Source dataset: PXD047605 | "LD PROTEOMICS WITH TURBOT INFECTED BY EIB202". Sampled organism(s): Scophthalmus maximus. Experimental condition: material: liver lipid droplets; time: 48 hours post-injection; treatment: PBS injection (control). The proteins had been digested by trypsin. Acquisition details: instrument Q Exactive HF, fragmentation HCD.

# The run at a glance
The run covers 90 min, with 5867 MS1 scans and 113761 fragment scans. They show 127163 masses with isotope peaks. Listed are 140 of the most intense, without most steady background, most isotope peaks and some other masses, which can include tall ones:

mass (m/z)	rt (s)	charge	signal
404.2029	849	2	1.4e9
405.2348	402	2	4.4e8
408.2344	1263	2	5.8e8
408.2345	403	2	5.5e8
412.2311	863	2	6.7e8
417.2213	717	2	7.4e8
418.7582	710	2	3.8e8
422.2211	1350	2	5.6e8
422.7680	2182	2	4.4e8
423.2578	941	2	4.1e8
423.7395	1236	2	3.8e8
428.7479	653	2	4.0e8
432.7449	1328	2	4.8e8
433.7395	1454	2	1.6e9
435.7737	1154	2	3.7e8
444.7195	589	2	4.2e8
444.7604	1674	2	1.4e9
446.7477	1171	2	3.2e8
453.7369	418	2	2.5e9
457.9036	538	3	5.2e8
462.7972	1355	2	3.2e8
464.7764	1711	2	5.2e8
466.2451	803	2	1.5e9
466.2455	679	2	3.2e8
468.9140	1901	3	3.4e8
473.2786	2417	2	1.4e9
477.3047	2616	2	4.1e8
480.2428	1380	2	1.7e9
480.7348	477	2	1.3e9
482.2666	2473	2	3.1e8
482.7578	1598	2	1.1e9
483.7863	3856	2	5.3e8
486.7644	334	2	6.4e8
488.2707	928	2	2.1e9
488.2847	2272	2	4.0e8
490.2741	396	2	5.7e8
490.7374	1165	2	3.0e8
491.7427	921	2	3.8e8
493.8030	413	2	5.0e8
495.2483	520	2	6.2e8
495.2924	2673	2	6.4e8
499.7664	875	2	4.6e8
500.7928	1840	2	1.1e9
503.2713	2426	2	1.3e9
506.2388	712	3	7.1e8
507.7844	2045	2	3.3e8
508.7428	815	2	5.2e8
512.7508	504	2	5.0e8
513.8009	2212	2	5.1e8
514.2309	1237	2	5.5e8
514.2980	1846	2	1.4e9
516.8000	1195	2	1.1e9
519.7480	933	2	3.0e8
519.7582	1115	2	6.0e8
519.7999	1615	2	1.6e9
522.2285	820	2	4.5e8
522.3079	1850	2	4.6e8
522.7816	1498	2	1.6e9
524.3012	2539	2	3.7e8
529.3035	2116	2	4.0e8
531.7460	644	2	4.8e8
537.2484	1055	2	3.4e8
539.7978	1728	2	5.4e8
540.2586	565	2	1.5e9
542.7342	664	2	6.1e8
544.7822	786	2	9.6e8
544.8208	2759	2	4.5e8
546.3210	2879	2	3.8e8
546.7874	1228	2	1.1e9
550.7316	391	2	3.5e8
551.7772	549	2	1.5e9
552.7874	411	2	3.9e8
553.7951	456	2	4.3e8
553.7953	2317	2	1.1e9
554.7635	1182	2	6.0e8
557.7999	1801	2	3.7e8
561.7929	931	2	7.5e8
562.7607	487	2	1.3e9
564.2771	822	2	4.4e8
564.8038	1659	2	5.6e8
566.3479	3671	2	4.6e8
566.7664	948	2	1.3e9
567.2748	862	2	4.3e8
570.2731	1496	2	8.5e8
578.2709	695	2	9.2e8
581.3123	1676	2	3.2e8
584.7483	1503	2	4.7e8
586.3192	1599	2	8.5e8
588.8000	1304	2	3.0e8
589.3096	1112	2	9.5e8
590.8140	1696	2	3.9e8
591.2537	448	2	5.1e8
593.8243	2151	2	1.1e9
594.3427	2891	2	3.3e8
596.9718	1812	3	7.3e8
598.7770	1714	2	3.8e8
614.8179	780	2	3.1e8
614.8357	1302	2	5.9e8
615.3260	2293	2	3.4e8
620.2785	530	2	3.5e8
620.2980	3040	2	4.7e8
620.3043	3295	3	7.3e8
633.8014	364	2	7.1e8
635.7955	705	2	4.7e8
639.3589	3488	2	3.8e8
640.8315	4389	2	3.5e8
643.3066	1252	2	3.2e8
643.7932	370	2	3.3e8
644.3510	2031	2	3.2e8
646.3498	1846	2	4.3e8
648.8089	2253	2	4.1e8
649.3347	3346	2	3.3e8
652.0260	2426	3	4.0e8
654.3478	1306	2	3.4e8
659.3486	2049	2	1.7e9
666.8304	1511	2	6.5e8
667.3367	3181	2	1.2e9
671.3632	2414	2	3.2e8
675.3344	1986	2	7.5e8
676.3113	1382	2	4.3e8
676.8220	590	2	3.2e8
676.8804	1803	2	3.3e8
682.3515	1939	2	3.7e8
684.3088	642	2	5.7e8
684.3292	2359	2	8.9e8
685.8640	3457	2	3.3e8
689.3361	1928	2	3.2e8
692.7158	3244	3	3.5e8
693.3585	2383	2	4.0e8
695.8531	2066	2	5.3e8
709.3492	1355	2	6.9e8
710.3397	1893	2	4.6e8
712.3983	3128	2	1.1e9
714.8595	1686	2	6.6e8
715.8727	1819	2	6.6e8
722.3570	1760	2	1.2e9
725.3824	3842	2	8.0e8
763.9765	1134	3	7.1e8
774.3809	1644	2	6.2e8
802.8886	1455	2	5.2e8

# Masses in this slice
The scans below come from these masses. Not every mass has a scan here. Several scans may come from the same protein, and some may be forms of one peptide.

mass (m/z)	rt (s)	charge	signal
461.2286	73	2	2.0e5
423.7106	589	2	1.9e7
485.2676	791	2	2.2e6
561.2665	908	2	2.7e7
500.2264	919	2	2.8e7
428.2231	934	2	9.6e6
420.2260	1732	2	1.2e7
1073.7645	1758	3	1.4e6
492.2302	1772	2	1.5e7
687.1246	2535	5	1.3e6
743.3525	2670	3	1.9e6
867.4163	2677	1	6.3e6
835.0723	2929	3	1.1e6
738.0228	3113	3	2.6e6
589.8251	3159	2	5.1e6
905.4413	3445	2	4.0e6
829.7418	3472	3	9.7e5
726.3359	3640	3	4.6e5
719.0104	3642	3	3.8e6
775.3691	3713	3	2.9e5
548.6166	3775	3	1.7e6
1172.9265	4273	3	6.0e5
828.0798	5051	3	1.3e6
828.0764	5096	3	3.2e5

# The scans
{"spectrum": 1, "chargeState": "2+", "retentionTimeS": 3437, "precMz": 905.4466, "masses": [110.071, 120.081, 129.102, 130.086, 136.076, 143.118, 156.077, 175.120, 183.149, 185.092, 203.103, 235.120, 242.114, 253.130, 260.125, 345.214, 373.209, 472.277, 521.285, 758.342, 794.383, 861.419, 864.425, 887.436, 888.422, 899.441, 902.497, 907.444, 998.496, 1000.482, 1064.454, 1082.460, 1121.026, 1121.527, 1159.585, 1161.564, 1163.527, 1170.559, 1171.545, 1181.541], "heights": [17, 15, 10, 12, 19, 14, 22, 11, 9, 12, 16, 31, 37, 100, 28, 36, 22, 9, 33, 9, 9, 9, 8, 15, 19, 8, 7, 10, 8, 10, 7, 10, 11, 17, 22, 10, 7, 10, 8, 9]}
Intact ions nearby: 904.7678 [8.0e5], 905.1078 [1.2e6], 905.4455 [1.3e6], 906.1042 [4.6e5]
Candidate sequences: not identified

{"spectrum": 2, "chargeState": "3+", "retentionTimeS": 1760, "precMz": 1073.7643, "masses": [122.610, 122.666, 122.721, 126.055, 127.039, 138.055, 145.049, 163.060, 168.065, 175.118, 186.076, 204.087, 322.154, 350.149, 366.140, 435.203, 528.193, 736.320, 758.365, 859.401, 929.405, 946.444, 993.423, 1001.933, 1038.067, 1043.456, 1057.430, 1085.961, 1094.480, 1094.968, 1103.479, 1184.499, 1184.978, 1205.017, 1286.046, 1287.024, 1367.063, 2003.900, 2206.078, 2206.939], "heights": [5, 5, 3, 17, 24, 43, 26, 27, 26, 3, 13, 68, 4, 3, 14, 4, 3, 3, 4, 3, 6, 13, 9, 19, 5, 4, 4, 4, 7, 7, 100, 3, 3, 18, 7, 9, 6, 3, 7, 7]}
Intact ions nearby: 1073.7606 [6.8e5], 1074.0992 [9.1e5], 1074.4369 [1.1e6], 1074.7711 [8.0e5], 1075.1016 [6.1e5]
Candidate sequences:
1. YWDDYSN[Glycan:HexNAc2Hex5]ISTSHVEMR (probable, 90%)
Fragment matches:
138.06	HexNAc fragment oxonium
168.07	HexNAc-2H2O oxonium
175.12	y1
186.08	HexNAc-H2O oxonium
204.09	HexNAc oxonium
322.15	a2
350.15	b2
366.14	HexHexNAc oxonium
435.20	y3
528.19	Hex2HexNAc oxonium
758.37	y6
859.40	y7
929.41	y8-NH3
946.44	y8
1001.93	Y0++
1057.43	b8
1103.48	Y1++
1205.02	Y2++
1286.05	Y3++
1367.06	Y4++

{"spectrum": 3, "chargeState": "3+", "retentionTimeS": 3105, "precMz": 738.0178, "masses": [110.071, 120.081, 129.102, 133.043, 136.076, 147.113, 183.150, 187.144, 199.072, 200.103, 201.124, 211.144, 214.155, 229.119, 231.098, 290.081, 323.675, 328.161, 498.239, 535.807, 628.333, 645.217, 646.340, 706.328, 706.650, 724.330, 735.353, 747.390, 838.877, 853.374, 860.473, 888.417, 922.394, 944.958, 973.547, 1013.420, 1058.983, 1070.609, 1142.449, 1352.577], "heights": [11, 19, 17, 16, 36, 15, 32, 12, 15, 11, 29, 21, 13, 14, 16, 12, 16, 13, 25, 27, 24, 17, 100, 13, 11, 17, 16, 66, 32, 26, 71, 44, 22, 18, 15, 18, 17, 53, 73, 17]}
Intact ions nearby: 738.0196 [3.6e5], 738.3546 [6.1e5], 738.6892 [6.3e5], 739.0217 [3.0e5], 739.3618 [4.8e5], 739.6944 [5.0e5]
Candidate sequences:
1. APMPTPEEC[Carbamidomethyl]EPLLTPSSLDK (confident, 99%)
Fragment matches:
129.10	y1-H2O
133.04	C(cam) immonium
147.11	y1
183.15	internal PL-CO
201.12	internal SL
211.14	internal PL
229.12	internal LD
290.08	internal EC[Carbamidomethyl]
323.68	y6++
498.24	b5
535.81	y10++
628.33	y6-H2O
645.22	internal PEEC[Carbamidomethyl]E
646.34	y6
706.33	b7-H2O
724.33	b7
747.39	y7
853.37	b8
860.47	y8
973.55	y9
1013.42	b9
1070.61	y10
1142.45	b10
1352.58	b12

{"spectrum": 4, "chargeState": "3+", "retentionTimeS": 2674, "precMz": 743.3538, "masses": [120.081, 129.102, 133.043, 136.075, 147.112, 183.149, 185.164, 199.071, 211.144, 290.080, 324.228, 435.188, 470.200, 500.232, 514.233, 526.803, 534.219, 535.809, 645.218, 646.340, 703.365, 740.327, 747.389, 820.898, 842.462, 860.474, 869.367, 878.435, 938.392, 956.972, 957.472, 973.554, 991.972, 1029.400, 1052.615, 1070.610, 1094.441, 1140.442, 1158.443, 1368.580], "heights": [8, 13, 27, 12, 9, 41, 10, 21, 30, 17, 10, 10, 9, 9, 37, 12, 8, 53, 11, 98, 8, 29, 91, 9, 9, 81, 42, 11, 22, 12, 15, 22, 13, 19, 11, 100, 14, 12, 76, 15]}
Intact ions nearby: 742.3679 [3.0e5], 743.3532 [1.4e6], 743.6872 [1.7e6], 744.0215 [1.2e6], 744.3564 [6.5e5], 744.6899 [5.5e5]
Relative to scan 3, this peptide measures about 16.01 Da heavier. Shared peaks include that scan's y1, y6, y7, y8, y9, y10 and y10++. Shifted by that mass: scan 3's b7 to 740.33, b8 to 869.37, b10 to 1158.44, b12 to 1368.58.
Candidate sequences:
1. APM[Oxidation]PTPEEC[Carbamidomethyl]EPLLTPSSLDK (probable, 90%)
Fragment matches:
129.10	y1-H2O
133.04	C(cam) immonium
147.11	y1
183.15	internal PL-CO
211.14	internal PL
290.08	internal EC[Carbamidomethyl]
324.23	internal PLL
500.23	internal PSSLD
514.23	b5
526.80	y10-H2O++
535.81	y10++
645.22	internal PEEC[Carbamidomethyl]E
646.34	y6
740.33	b7
747.39	y7
842.46	y8-H2O
860.47	y8
869.37	b8
956.97	y17++
957.47	y17++ isotope
973.55	y9
1029.40	b9
1070.61	y10
1094.44	b10-CH4SO
1140.44	b10-H2O
1158.44	b10
1368.58	b12

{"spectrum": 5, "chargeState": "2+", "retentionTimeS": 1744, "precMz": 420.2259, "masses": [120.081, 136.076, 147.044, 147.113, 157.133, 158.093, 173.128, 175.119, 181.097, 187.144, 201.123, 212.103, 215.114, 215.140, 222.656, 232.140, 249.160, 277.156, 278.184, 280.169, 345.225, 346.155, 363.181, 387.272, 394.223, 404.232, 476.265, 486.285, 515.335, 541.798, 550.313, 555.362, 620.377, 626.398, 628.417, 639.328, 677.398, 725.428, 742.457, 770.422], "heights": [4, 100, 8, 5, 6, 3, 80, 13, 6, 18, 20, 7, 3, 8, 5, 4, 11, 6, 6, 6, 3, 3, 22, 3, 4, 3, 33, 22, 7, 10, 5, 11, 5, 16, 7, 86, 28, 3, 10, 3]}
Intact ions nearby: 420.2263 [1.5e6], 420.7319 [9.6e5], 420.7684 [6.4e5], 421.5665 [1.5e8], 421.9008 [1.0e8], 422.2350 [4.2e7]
Candidate sequences:
1. SLYLMGR (confident, 98%)
Fragment matches:
136.08	Y immonium
158.09	y1-NH3
173.13	a2
175.12	y1
201.12	b2
215.11	y2-NH3
232.14	y2
249.16	internal LY-CO
277.16	internal LY
346.16	y3-NH3
363.18	y3
476.27	y4
639.33	y5

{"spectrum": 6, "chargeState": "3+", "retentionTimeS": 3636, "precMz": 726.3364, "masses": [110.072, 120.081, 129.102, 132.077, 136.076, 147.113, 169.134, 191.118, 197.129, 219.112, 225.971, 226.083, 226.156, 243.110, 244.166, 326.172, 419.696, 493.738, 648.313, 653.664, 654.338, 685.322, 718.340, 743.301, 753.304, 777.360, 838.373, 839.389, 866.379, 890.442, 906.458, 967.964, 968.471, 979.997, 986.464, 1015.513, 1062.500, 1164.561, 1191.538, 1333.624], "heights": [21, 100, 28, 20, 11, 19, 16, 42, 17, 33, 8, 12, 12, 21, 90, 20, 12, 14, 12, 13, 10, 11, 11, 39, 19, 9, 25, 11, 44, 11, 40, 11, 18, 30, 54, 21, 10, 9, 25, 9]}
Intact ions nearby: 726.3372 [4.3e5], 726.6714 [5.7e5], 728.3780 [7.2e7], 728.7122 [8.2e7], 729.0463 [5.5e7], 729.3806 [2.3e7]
Candidate sequences: not identified

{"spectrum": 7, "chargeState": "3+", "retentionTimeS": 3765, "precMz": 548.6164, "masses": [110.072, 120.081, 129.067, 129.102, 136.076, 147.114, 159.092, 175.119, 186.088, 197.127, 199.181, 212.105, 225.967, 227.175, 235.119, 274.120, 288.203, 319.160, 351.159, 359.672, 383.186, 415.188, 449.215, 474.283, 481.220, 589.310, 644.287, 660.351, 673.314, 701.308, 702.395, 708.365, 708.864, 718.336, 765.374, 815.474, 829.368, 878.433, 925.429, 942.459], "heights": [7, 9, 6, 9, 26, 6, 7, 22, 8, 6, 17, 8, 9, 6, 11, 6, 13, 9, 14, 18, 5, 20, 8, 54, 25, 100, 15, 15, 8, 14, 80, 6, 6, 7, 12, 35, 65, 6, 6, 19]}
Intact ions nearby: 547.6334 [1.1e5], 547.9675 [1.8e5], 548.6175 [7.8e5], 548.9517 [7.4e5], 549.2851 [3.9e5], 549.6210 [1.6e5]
Candidate sequences:
1. PHVM[Oxidation]YGQLLDWLR (confident, 99%)
Fragment matches:
110.07	H immonium
136.08	Y immonium
159.09	W immonium
175.12	y1
186.09	internal GQ
199.18	internal LL-CO
227.18	internal LL
235.12	b2
288.20	y2
351.16	b6++
415.19	b7++
474.28	y3
481.22	b4
589.31	y4
644.29	b5
673.31	a6
701.31	b6
702.40	y5
765.37	b7-CH4SO
815.47	y6
829.37	b7
925.43	b8-NH3
942.46	b8

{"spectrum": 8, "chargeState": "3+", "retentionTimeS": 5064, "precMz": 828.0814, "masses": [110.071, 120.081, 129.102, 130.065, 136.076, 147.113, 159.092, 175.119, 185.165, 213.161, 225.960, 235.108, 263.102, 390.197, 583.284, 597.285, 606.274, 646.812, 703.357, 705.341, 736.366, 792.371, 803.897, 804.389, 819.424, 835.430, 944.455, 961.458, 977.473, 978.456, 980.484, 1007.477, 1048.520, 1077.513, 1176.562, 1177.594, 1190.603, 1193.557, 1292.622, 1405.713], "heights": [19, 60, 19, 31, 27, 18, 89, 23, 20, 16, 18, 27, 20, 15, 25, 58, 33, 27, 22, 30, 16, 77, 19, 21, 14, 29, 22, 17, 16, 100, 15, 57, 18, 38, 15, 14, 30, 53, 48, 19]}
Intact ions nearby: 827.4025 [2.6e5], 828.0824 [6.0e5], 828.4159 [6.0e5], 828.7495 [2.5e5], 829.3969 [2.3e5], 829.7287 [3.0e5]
Candidate sequences:
1. DELHQIVGDWVLVWSVTDNEK (confident, 99%)
Fragment matches:
110.07	H immonium
129.10	y1-H2O
147.11	y1
159.09	W immonium
185.17	internal IV-CO
213.16	internal IV
390.20	y3
597.29	b10++
606.27	y5
646.81	b11++
703.36	b12++
705.34	y6
736.37	b6
792.37	y7
835.43	b7
978.46	y8
1007.48	b9
1077.51	y9
1190.60	y10
1193.56	b10
1292.62	b11
1405.71	b12

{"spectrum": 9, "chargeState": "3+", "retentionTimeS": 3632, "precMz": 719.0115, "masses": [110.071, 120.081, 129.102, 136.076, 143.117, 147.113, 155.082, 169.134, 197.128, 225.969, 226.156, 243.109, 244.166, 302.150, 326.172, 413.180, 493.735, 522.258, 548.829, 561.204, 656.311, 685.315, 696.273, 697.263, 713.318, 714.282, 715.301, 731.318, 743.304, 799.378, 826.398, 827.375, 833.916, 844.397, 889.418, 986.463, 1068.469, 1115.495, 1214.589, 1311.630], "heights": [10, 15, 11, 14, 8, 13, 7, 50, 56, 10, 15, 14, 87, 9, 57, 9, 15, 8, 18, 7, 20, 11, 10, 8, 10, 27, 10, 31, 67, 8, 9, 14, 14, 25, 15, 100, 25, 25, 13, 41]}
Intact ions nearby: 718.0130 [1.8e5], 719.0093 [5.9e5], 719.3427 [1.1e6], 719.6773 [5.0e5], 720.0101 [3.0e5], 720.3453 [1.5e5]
Candidate sequences:
1. NQASC[Carbamidomethyl]LGIPVEPGFYYDPK (confident, 99%)
Fragment matches:
120.08	F immonium
129.10	y1-H2O
136.08	Y immonium
147.11	y1
155.08	internal PG
169.13	internal PV-CO
197.13	internal PV
226.16	y2-H2O
243.11	b2
244.17	y2
302.15	internal PGF
326.17	internal PVE
493.74	y8++
522.26	y4
561.20	b5
656.31	y11++
685.32	y5
714.28	b7-NH3
731.32	b7
743.30	internal PGFYYD
826.40	b8-H2O
827.38	b8-NH3
844.40	b8
889.42	y7
986.46	y8
1115.50	y9
1214.59	y10
1311.63	y11

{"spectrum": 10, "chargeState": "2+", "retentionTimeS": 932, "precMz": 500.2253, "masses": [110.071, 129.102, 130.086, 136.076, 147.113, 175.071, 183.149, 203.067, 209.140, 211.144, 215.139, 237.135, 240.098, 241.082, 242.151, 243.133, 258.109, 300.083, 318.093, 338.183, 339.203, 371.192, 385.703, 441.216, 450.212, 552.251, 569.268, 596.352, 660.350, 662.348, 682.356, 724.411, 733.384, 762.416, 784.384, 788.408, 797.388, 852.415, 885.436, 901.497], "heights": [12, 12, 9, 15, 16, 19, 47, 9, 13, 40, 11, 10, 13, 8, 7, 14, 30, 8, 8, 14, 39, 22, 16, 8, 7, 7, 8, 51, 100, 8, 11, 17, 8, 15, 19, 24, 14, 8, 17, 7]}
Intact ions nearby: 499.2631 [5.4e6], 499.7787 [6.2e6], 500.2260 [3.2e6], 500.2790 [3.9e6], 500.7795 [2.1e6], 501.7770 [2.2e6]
Candidate sequences:
1. DSDLQM[Oxidation]FK (confident, 99%)
Fragment matches:
129.10	y1-H2O
130.09	y1-NH3
147.11	y1
175.07	a2
203.07	b2
300.08	b3-H2O
318.09	b3
441.22	y3
552.25	y4-NH3
569.27	y4
682.36	y5
733.38	y6-CH4SO
797.39	y6

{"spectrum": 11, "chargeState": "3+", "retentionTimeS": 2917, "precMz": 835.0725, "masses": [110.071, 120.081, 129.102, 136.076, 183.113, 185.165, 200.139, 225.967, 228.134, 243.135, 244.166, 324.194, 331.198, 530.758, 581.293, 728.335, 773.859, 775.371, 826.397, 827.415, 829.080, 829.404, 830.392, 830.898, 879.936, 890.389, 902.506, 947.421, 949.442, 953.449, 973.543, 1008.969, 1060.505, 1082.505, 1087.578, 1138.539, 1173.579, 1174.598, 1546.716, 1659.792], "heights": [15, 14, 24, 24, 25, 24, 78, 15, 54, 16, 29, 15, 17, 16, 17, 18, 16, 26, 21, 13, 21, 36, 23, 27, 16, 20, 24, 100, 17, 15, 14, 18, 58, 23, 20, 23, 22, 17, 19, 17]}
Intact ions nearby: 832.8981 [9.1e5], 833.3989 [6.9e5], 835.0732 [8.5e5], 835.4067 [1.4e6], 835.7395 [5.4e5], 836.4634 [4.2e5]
Candidate sequences:
1. QVIEQM[Oxidation]VIDEELLGDGHSYSPK (confident, 99%)
Fragment matches:
110.07	H immonium
129.10	y1-H2O
136.08	Y immonium
200.14	a2
228.13	b2
243.14	internal IE
244.17	y2
324.19	b3-NH3
331.20	y3
530.76	y10++
581.29	y5
728.34	b6-NH3
773.86	y14++
775.37	y7
829.08	p-H2O+++
829.40	p-NH3+++
830.39	y15++
830.90	y15++ isotope
879.94	y16++
890.39	y8
947.42	y9
953.45	y17++
1008.97	y18-NH3++
1060.51	y10
1138.54	y20++
1173.58	y11
1546.72	y14
1659.79	y15

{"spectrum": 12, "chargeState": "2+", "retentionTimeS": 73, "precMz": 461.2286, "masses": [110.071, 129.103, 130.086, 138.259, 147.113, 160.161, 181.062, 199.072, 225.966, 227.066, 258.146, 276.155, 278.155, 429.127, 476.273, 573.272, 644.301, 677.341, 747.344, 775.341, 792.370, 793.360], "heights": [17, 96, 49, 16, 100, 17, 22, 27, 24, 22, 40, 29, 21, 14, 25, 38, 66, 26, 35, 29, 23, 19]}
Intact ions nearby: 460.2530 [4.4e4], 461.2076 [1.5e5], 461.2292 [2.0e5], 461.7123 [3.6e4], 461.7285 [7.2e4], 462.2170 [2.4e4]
Candidate sequences: none found

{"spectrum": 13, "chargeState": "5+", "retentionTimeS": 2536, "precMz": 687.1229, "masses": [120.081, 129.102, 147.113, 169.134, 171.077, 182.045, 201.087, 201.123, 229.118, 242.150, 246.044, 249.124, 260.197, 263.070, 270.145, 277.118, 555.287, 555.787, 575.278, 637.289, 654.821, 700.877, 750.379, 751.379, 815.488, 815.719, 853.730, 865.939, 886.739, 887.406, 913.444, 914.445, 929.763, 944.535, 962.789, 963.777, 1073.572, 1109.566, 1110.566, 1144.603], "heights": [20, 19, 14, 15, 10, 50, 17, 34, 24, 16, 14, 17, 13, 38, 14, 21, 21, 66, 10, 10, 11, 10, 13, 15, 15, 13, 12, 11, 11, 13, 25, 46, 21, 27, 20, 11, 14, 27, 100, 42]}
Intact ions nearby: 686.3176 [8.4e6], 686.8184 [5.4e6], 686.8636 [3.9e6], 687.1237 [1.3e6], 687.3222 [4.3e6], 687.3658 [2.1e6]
Candidate sequences:
1. [Acetyl]-AGVFEVEVDGVEHDHGLAHHHDEPSQIDVSK (unlikely, 35%)
Fragment matches:
120.08	F immonium
129.10	y1-H2O
147.11	y1
171.08	b2
242.15	a3
270.15	b3
929.76	y25+++
962.79	y26+++

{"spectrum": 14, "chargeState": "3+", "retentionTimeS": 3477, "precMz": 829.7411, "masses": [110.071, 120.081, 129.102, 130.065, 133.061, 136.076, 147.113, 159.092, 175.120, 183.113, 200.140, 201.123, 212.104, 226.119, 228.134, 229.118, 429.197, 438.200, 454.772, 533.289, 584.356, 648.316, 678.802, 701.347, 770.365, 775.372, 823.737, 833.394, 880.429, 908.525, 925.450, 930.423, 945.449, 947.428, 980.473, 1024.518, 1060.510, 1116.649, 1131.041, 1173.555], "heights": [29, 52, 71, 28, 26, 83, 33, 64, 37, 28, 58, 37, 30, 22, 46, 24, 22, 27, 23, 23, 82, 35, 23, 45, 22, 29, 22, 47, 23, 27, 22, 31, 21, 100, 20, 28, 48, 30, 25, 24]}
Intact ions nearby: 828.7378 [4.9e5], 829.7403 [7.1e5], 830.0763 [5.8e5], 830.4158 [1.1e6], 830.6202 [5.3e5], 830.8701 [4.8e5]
Compared with scan 11, this peptide measures about 15.99 Da lighter. The peaks in common include scan 11's b2, y7, y9 and y10. Moved by the same mass, divided by the ion's charge: that scan's y17++ to 945.45.
Candidate sequences:
1. QVIEQMVIDEELLGDGHSYSPK (probable, 90%)
Fragment matches:
110.07	H immonium
129.10	y1-H2O
136.08	Y immonium
147.11	y1
200.14	a2
228.13	b2
775.37	y7
823.74	p-H2O+++
945.45	y17++
947.43	y9
1060.51	y10

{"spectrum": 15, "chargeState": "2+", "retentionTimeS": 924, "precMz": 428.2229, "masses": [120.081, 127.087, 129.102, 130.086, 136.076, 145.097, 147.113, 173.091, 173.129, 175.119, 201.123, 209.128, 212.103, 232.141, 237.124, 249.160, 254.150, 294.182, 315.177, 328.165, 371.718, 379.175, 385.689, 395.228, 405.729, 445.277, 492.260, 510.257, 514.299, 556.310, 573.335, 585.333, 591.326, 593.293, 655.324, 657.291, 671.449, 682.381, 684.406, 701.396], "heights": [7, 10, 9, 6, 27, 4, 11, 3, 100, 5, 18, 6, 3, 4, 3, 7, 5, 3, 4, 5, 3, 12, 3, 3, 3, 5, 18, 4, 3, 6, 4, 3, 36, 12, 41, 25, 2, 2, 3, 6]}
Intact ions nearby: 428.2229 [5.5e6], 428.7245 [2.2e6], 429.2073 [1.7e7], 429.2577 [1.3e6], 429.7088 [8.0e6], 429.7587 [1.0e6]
Relative to scan 5, the neutral mass is about 15.99 Da heavier. Recurring here: that scan's b2, y1 and y2. Shifted by that mass: that scan's y3 to 379.18, y4 to 492.26, y5 to 655.32.
Candidate sequences:
1. SLYLM[Oxidation]GR (confident, 99%)
Fragment matches:
136.08	Y immonium
173.13	a2
175.12	y1
201.12	b2
232.14	y2
315.18	y3-CH4SO
328.17	y5++
379.18	y3
492.26	y4
591.33	y5-CH4SO
655.32	y5

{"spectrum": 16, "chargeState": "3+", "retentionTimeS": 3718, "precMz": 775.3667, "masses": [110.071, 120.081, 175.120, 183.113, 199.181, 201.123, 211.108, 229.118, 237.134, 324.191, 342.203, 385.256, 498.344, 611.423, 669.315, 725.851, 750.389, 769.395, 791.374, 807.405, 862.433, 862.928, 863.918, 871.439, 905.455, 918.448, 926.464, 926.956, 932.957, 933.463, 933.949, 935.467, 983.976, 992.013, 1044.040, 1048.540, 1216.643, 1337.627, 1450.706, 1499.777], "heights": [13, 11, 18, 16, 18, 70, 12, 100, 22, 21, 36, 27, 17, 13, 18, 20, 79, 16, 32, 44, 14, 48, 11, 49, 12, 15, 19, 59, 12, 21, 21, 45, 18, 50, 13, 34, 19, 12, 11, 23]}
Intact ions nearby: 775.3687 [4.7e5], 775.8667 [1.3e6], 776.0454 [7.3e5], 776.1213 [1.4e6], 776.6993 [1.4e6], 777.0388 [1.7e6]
Candidate sequences: no confident match
Seems to contain ions of: EVLLQQNPWSC[Carbamidomethyl]DKDILPLR, charge 3, m/z 775.41; its peaks: y1 175.12, b2 229.12, b3 342.20, y3 385.26, y5 611.42, y10 1216.64, y12 1499.78

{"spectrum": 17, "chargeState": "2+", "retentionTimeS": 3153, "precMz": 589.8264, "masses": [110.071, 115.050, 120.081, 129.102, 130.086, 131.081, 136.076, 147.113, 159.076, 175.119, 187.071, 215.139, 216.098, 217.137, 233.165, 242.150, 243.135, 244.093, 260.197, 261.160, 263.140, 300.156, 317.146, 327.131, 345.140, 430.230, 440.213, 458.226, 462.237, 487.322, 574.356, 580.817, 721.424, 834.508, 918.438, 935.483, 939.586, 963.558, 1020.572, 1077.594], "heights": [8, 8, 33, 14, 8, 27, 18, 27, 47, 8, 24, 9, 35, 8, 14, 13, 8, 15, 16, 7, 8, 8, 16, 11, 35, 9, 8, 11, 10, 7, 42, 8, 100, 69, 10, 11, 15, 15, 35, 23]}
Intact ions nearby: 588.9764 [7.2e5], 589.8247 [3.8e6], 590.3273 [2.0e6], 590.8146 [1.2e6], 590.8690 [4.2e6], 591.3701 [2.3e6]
Candidate sequences:
1. TGGELFSNILK (confident, 99%)
Fragment matches:
115.05	internal GG
120.08	F immonium
129.10	y1-H2O
130.09	y1-NH3
131.08	a2
147.11	y1
159.08	b2
187.07	internal GE
215.14	internal EL-CO
216.10	b3
233.17	internal LF-CO
243.14	internal EL
244.09	internal GGE
260.20	y2
261.16	internal LF
300.16	internal GEL
317.15	a4
327.13	b4-H2O
345.14	b4
430.23	a5
440.21	b5-H2O
458.23	b5
462.24	internal LFSN
487.32	y4
574.36	y5
580.82	p-H2O++
721.42	y6
834.51	y7
963.56	y8
1020.57	y9
1077.59	y10

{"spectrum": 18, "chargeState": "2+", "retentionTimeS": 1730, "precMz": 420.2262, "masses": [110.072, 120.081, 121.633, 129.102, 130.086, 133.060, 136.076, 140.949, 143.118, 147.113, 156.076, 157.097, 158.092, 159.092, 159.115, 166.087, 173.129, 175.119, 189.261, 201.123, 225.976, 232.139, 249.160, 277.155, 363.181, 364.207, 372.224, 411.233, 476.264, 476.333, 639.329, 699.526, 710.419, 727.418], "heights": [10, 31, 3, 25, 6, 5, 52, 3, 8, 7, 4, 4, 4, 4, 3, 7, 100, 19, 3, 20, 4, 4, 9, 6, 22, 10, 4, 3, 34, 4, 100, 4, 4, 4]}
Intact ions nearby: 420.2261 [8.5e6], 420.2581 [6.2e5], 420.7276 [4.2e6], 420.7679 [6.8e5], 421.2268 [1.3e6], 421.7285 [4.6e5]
Same precursor as scan 5 and at about the same time. Recurring here: that scan's b2, y1, y2, y3, y4 and y5.
Candidate sequences:
1. SLYLMGR (confident, 99%)
Fragment matches:
136.08	Y immonium
158.09	y1-NH3
173.13	a2
175.12	y1
201.12	b2
232.14	y2
249.16	internal LY-CO
277.16	internal LY
363.18	y3
476.26	y4
639.33	y5

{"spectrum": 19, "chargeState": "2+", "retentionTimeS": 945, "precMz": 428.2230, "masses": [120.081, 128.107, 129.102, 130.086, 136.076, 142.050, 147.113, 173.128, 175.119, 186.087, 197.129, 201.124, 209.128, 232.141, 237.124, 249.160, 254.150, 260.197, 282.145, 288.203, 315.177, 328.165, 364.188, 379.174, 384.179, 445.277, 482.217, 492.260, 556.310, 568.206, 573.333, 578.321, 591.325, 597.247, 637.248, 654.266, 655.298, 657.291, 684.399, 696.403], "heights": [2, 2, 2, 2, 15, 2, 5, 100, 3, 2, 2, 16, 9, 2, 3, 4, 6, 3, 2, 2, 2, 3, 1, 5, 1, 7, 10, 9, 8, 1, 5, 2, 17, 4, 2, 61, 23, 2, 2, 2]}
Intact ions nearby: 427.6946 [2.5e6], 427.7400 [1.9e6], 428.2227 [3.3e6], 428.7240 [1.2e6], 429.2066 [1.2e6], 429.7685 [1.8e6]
The same precursor as scan 15 and at about the same time. The peaks in common include that scan's b2, y1, y2, y3, y4 and y5++.
Candidate sequences:
1. SLYLM[Oxidation]GR (confident, 99%)
Fragment matches:
136.08	Y immonium
173.13	a2
175.12	y1
201.12	b2
232.14	y2
315.18	y3-CH4SO
328.17	y5++
364.19	b3
379.17	y3
492.26	y4
591.33	y5-CH4SO

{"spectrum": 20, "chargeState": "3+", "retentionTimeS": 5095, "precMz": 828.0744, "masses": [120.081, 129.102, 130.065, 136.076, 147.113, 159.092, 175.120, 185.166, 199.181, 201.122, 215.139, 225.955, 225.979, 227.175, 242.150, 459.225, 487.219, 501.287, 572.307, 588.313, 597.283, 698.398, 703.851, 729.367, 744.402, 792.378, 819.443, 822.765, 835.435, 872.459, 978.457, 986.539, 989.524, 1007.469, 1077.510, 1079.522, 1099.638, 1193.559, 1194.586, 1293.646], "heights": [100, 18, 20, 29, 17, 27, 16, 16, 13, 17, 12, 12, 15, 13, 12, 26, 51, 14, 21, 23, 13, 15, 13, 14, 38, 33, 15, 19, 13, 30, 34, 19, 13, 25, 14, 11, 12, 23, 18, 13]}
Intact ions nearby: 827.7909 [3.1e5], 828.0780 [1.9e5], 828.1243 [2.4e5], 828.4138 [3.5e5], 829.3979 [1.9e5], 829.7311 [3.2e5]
The same precursor as scan 8. The peaks in common include that scan's b7, b9, b10, b10++, y1, y7, y8 and y9.
Candidate sequences:
1. DELHQIVGDWVLVWSVTDNEK (probable, 90%)
Fragment matches:
129.10	y1-H2O
147.11	y1
159.09	W immonium
487.22	y4-H2O
597.28	b10++
729.37	y12-H2O++
792.38	y7
835.44	b7
978.46	y8
989.52	b17++
1007.47	b9
1077.51	y9
1193.56	b10

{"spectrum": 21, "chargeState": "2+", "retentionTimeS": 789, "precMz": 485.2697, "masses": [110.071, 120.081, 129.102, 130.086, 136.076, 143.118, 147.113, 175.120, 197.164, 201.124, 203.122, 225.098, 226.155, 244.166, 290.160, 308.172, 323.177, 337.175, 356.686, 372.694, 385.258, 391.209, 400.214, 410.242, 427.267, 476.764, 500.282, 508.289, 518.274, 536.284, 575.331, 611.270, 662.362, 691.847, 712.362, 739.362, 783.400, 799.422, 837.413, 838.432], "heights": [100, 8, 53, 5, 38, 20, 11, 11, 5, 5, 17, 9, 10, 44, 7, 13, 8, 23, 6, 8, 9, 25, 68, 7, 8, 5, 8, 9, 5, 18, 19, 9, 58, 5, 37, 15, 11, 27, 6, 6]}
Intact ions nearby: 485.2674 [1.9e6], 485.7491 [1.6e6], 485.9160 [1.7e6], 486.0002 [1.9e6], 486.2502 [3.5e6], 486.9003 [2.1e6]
Candidate sequences:
1. AVHSWLTR (probable, 90%)
Fragment matches:
110.07	H immonium
143.12	a2
175.12	y1
225.10	internal HS
290.16	b3-H2O
308.17	b3
391.21	y6-H2O++
400.21	y6++
575.33	y4
662.36	y5
799.42	y6

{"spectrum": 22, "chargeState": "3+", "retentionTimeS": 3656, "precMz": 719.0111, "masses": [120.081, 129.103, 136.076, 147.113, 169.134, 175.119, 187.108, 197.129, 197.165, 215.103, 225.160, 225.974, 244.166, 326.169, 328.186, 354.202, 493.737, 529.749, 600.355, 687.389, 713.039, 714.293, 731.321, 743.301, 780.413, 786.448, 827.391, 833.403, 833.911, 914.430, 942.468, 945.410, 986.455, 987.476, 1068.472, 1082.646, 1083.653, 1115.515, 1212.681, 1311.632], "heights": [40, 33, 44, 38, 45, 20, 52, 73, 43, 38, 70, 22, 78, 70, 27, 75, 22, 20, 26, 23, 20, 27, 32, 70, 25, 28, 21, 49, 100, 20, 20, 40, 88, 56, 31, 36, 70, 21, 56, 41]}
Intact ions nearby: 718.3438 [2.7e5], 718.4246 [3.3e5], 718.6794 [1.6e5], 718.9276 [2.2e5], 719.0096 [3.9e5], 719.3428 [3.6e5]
The same precursor as scan 9 and at about the same time. Shared peaks include scan 9's b7, y1, y2, y8, y8++, y9 and y11.
Candidate sequences:
1. NQASC[Carbamidomethyl]LGIPVEPGFYYDPK (probable, 90%)
Fragment matches:
120.08	F immonium
129.10	y1-H2O
136.08	Y immonium
147.11	y1
244.17	y2
493.74	y8++
714.29	b7-NH3
731.32	b7
986.46	y8
1115.52	y9
1311.63	y11

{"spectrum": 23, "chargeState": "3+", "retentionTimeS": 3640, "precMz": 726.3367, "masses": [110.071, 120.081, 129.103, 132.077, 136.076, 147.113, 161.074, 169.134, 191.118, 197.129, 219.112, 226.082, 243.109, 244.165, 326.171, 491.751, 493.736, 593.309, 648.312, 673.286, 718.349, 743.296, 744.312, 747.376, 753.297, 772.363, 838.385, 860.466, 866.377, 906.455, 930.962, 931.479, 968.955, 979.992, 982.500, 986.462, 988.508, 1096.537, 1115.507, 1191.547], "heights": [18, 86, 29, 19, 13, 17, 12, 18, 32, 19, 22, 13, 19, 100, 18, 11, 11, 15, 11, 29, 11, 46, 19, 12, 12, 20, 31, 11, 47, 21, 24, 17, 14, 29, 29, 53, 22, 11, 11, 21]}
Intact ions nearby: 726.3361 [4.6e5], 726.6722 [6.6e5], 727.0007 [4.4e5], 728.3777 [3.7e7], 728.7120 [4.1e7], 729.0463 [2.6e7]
Candidate sequences: no peptide assigned

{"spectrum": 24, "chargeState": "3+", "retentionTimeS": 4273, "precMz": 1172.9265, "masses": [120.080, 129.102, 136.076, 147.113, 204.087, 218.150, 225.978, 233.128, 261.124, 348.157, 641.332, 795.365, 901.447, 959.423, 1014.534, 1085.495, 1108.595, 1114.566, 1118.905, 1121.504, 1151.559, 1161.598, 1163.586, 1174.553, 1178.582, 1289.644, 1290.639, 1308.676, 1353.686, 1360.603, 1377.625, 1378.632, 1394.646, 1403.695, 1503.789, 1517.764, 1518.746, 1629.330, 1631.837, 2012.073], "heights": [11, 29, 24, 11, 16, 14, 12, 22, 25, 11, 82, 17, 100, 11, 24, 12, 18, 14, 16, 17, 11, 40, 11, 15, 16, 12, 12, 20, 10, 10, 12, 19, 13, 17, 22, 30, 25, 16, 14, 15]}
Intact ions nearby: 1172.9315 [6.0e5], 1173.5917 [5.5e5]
Candidate sequences: no confident match

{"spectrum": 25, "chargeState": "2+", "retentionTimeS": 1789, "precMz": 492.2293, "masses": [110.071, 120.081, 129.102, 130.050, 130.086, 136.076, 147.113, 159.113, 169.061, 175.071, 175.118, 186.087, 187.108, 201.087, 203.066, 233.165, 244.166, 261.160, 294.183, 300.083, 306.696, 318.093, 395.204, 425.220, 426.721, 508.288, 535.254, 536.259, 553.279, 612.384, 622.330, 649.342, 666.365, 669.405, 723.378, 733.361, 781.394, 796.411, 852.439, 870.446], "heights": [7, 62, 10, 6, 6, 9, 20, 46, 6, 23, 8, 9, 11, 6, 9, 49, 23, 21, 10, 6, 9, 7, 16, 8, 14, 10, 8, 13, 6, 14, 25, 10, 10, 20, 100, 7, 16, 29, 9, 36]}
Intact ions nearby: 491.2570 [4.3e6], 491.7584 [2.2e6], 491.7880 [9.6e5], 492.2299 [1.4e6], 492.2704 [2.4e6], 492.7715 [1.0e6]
Relative to scan 10, this peptide measures about 15.99 Da lighter. Shared peaks include scan 10's b2, b3 and y1. Shifted by that mass: that scan's y3 to 425.22, y4 to 553.28, y5 to 666.37, y6 to 781.39.
Candidate sequences:
1. DSDLQMFK (confident, 99%)
Fragment matches:
120.08	F immonium
129.10	y1-H2O
130.09	y1-NH3
147.11	y1
175.07	a2
203.07	b2
294.18	y2
300.08	b3-H2O
318.09	b3
425.22	y3
536.26	y4-NH3
553.28	y4
649.34	y5-NH3
666.37	y5
781.39	y6
Further peaks fit a co-eluting peptide: IFTNLYGR, charge 2, m/z 492.27; its peaks: y1 175.12, b2 261.16, y3 395.20, y4 508.29, y5 622.33, y6 723.38, y7 870.45

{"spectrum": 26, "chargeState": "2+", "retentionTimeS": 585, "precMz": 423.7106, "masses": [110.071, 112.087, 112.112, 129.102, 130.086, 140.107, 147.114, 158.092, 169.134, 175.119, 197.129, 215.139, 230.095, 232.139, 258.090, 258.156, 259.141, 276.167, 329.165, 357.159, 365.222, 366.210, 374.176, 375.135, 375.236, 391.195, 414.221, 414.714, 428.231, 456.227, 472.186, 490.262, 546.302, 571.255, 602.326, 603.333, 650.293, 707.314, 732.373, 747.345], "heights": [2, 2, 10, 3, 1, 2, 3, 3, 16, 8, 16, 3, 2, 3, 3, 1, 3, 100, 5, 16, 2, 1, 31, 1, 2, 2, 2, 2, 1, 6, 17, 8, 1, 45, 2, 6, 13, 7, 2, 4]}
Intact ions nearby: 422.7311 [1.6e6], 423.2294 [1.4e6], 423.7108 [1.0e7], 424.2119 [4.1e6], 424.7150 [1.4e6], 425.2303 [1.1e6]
Candidate sequences:
1. PVC[Carbamidomethyl]DVTR (probable, 95%)
Fragment matches:
112.09	R-NH3 immonium
158.09	y1-NH3
169.13	a2
175.12	y1
197.13	b2
258.16	y2-H2O
259.14	y2-NH3
276.17	y2
329.17	a3
357.16	b3
375.14	internal VC[Carbamidomethyl]D
375.24	y3
472.19	b4
490.26	y4
571.26	b5
650.29	y5

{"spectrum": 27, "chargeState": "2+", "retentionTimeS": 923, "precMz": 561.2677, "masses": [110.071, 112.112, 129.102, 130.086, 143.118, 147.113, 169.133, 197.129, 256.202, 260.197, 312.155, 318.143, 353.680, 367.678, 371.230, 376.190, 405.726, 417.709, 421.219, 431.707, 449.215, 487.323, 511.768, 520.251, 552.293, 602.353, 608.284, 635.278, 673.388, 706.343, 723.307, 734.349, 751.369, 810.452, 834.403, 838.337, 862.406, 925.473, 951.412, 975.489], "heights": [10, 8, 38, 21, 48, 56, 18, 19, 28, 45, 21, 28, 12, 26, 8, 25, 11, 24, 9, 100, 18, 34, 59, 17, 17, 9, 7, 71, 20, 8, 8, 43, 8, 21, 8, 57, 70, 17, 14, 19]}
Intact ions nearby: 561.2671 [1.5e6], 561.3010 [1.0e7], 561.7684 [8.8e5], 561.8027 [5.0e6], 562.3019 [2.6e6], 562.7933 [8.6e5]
Candidate sequences: not identified

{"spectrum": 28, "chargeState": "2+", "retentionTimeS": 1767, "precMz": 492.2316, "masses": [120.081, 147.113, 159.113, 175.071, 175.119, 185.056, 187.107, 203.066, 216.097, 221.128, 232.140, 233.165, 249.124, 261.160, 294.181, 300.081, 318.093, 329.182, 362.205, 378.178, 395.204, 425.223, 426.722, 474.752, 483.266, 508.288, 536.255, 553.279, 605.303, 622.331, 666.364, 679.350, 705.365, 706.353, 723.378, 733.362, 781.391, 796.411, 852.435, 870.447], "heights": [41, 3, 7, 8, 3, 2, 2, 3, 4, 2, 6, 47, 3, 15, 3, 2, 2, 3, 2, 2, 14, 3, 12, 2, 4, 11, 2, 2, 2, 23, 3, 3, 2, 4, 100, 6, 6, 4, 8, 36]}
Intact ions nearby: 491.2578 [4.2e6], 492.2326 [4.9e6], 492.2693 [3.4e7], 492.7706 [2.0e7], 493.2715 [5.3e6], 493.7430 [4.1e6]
Same precursor as scan 25 and at about the same time. Recurring here: that scan's b2, b3, y1, y2, y3, y4, y5 and y6.
Candidate sequences:
1. DSDLQMFK (probable, 90%)
Fragment matches:
120.08	F immonium
147.11	y1
175.07	a2
185.06	b2-H2O
203.07	b2
294.18	y2
300.08	b3-H2O
318.09	b3
425.22	y3
536.26	y4-NH3
553.28	y4
666.36	y5
781.39	y6
Further peaks fit a co-eluting peptide: IFTNLYGR, charge 2, m/z 492.27; its peaks: y1 175.12, y2 232.14, b2 261.16, b3 362.21, y3 395.20, y4 508.29, y5 622.33, y6 723.38, y7 870.45

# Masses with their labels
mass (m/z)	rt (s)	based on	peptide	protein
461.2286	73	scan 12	unknown	-
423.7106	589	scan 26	PVC[Carbamidomethyl]DVTR	Proteasome subunit beta type-4 (A0A2U9CYJ9)
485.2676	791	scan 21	AVHSWLTR	Proteasome subunit beta type-4 (A0A2U9CYJ9)
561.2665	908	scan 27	unknown	-
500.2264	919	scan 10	DSDLQM[Oxidation]FK	Proteasome subunit beta type-4 (A0A2U9CYJ9)
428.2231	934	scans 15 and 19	SLYLM[Oxidation]GR	Proteasome subunit beta type-4 (A0A2U9CYJ9)
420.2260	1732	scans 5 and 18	SLYLMGR	Proteasome subunit beta type-4 (A0A2U9CYJ9)
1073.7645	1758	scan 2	YWDDYSN[Glycan:HexNAc2Hex5]ISTSHVEMR	Proteasome subunit beta type-4 (A0A2U9CYJ9)
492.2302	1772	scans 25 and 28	DSDLQMFK	Proteasome subunit beta type-4 (A0A2U9CYJ9)
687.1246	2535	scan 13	[Acetyl]-AGVFEVEVDGVEHDHGLAHHHDEPSQIDVSK (only a guess)	rnf121, if the peptide is right
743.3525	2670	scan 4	APM[Oxidation]PTPEEC[Carbamidomethyl]EPLLTPSSLDK	Proteasome subunit beta type-4 (A0A2U9CYJ9)
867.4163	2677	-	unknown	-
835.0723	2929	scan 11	QVIEQM[Oxidation]VIDEELLGDGHSYSPK	Proteasome subunit beta type-4 (A0A2U9CYJ9)
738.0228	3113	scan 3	APMPTPEEC[Carbamidomethyl]EPLLTPSSLDK	Proteasome subunit beta type-4 (A0A2U9CYJ9)
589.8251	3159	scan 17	TGGELFSNILK	Proteasome subunit beta type-4 (A0A2U9CYJ9)
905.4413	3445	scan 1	unknown	-
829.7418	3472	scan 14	QVIEQMVIDEELLGDGHSYSPK	Proteasome subunit beta type-4 (A0A2U9CYJ9)
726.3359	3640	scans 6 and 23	unknown	-
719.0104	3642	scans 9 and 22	NQASC[Carbamidomethyl]LGIPVEPGFYYDPK	Proteasome subunit beta type-4 (A0A2U9CYJ9)
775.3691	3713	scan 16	unknown	-
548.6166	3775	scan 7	PHVM[Oxidation]YGQLLDWLR	rnf121
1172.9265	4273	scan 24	unknown	-
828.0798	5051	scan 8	DELHQIVGDWVLVWSVTDNEK	Proteasome subunit beta type-4 (A0A2U9CYJ9)
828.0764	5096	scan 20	DELHQIVGDWVLVWSVTDNEK	Proteasome subunit beta type-4 (A0A2U9CYJ9)

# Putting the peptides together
- Scans 2, 3, 4, 5, 8, 9, 10, 11, 14, 15, 17, 18, 19, 20, 21, 22, 25, 26 and 28: 10 peptides of Proteasome subunit beta type-4 (SMAX5B_003141, A0A2U9CYJ9). These scans cover residues 20-39, 51-61, 157-163, 169-195, 254-290, 452-458 and 578-607 of its 1385 residues.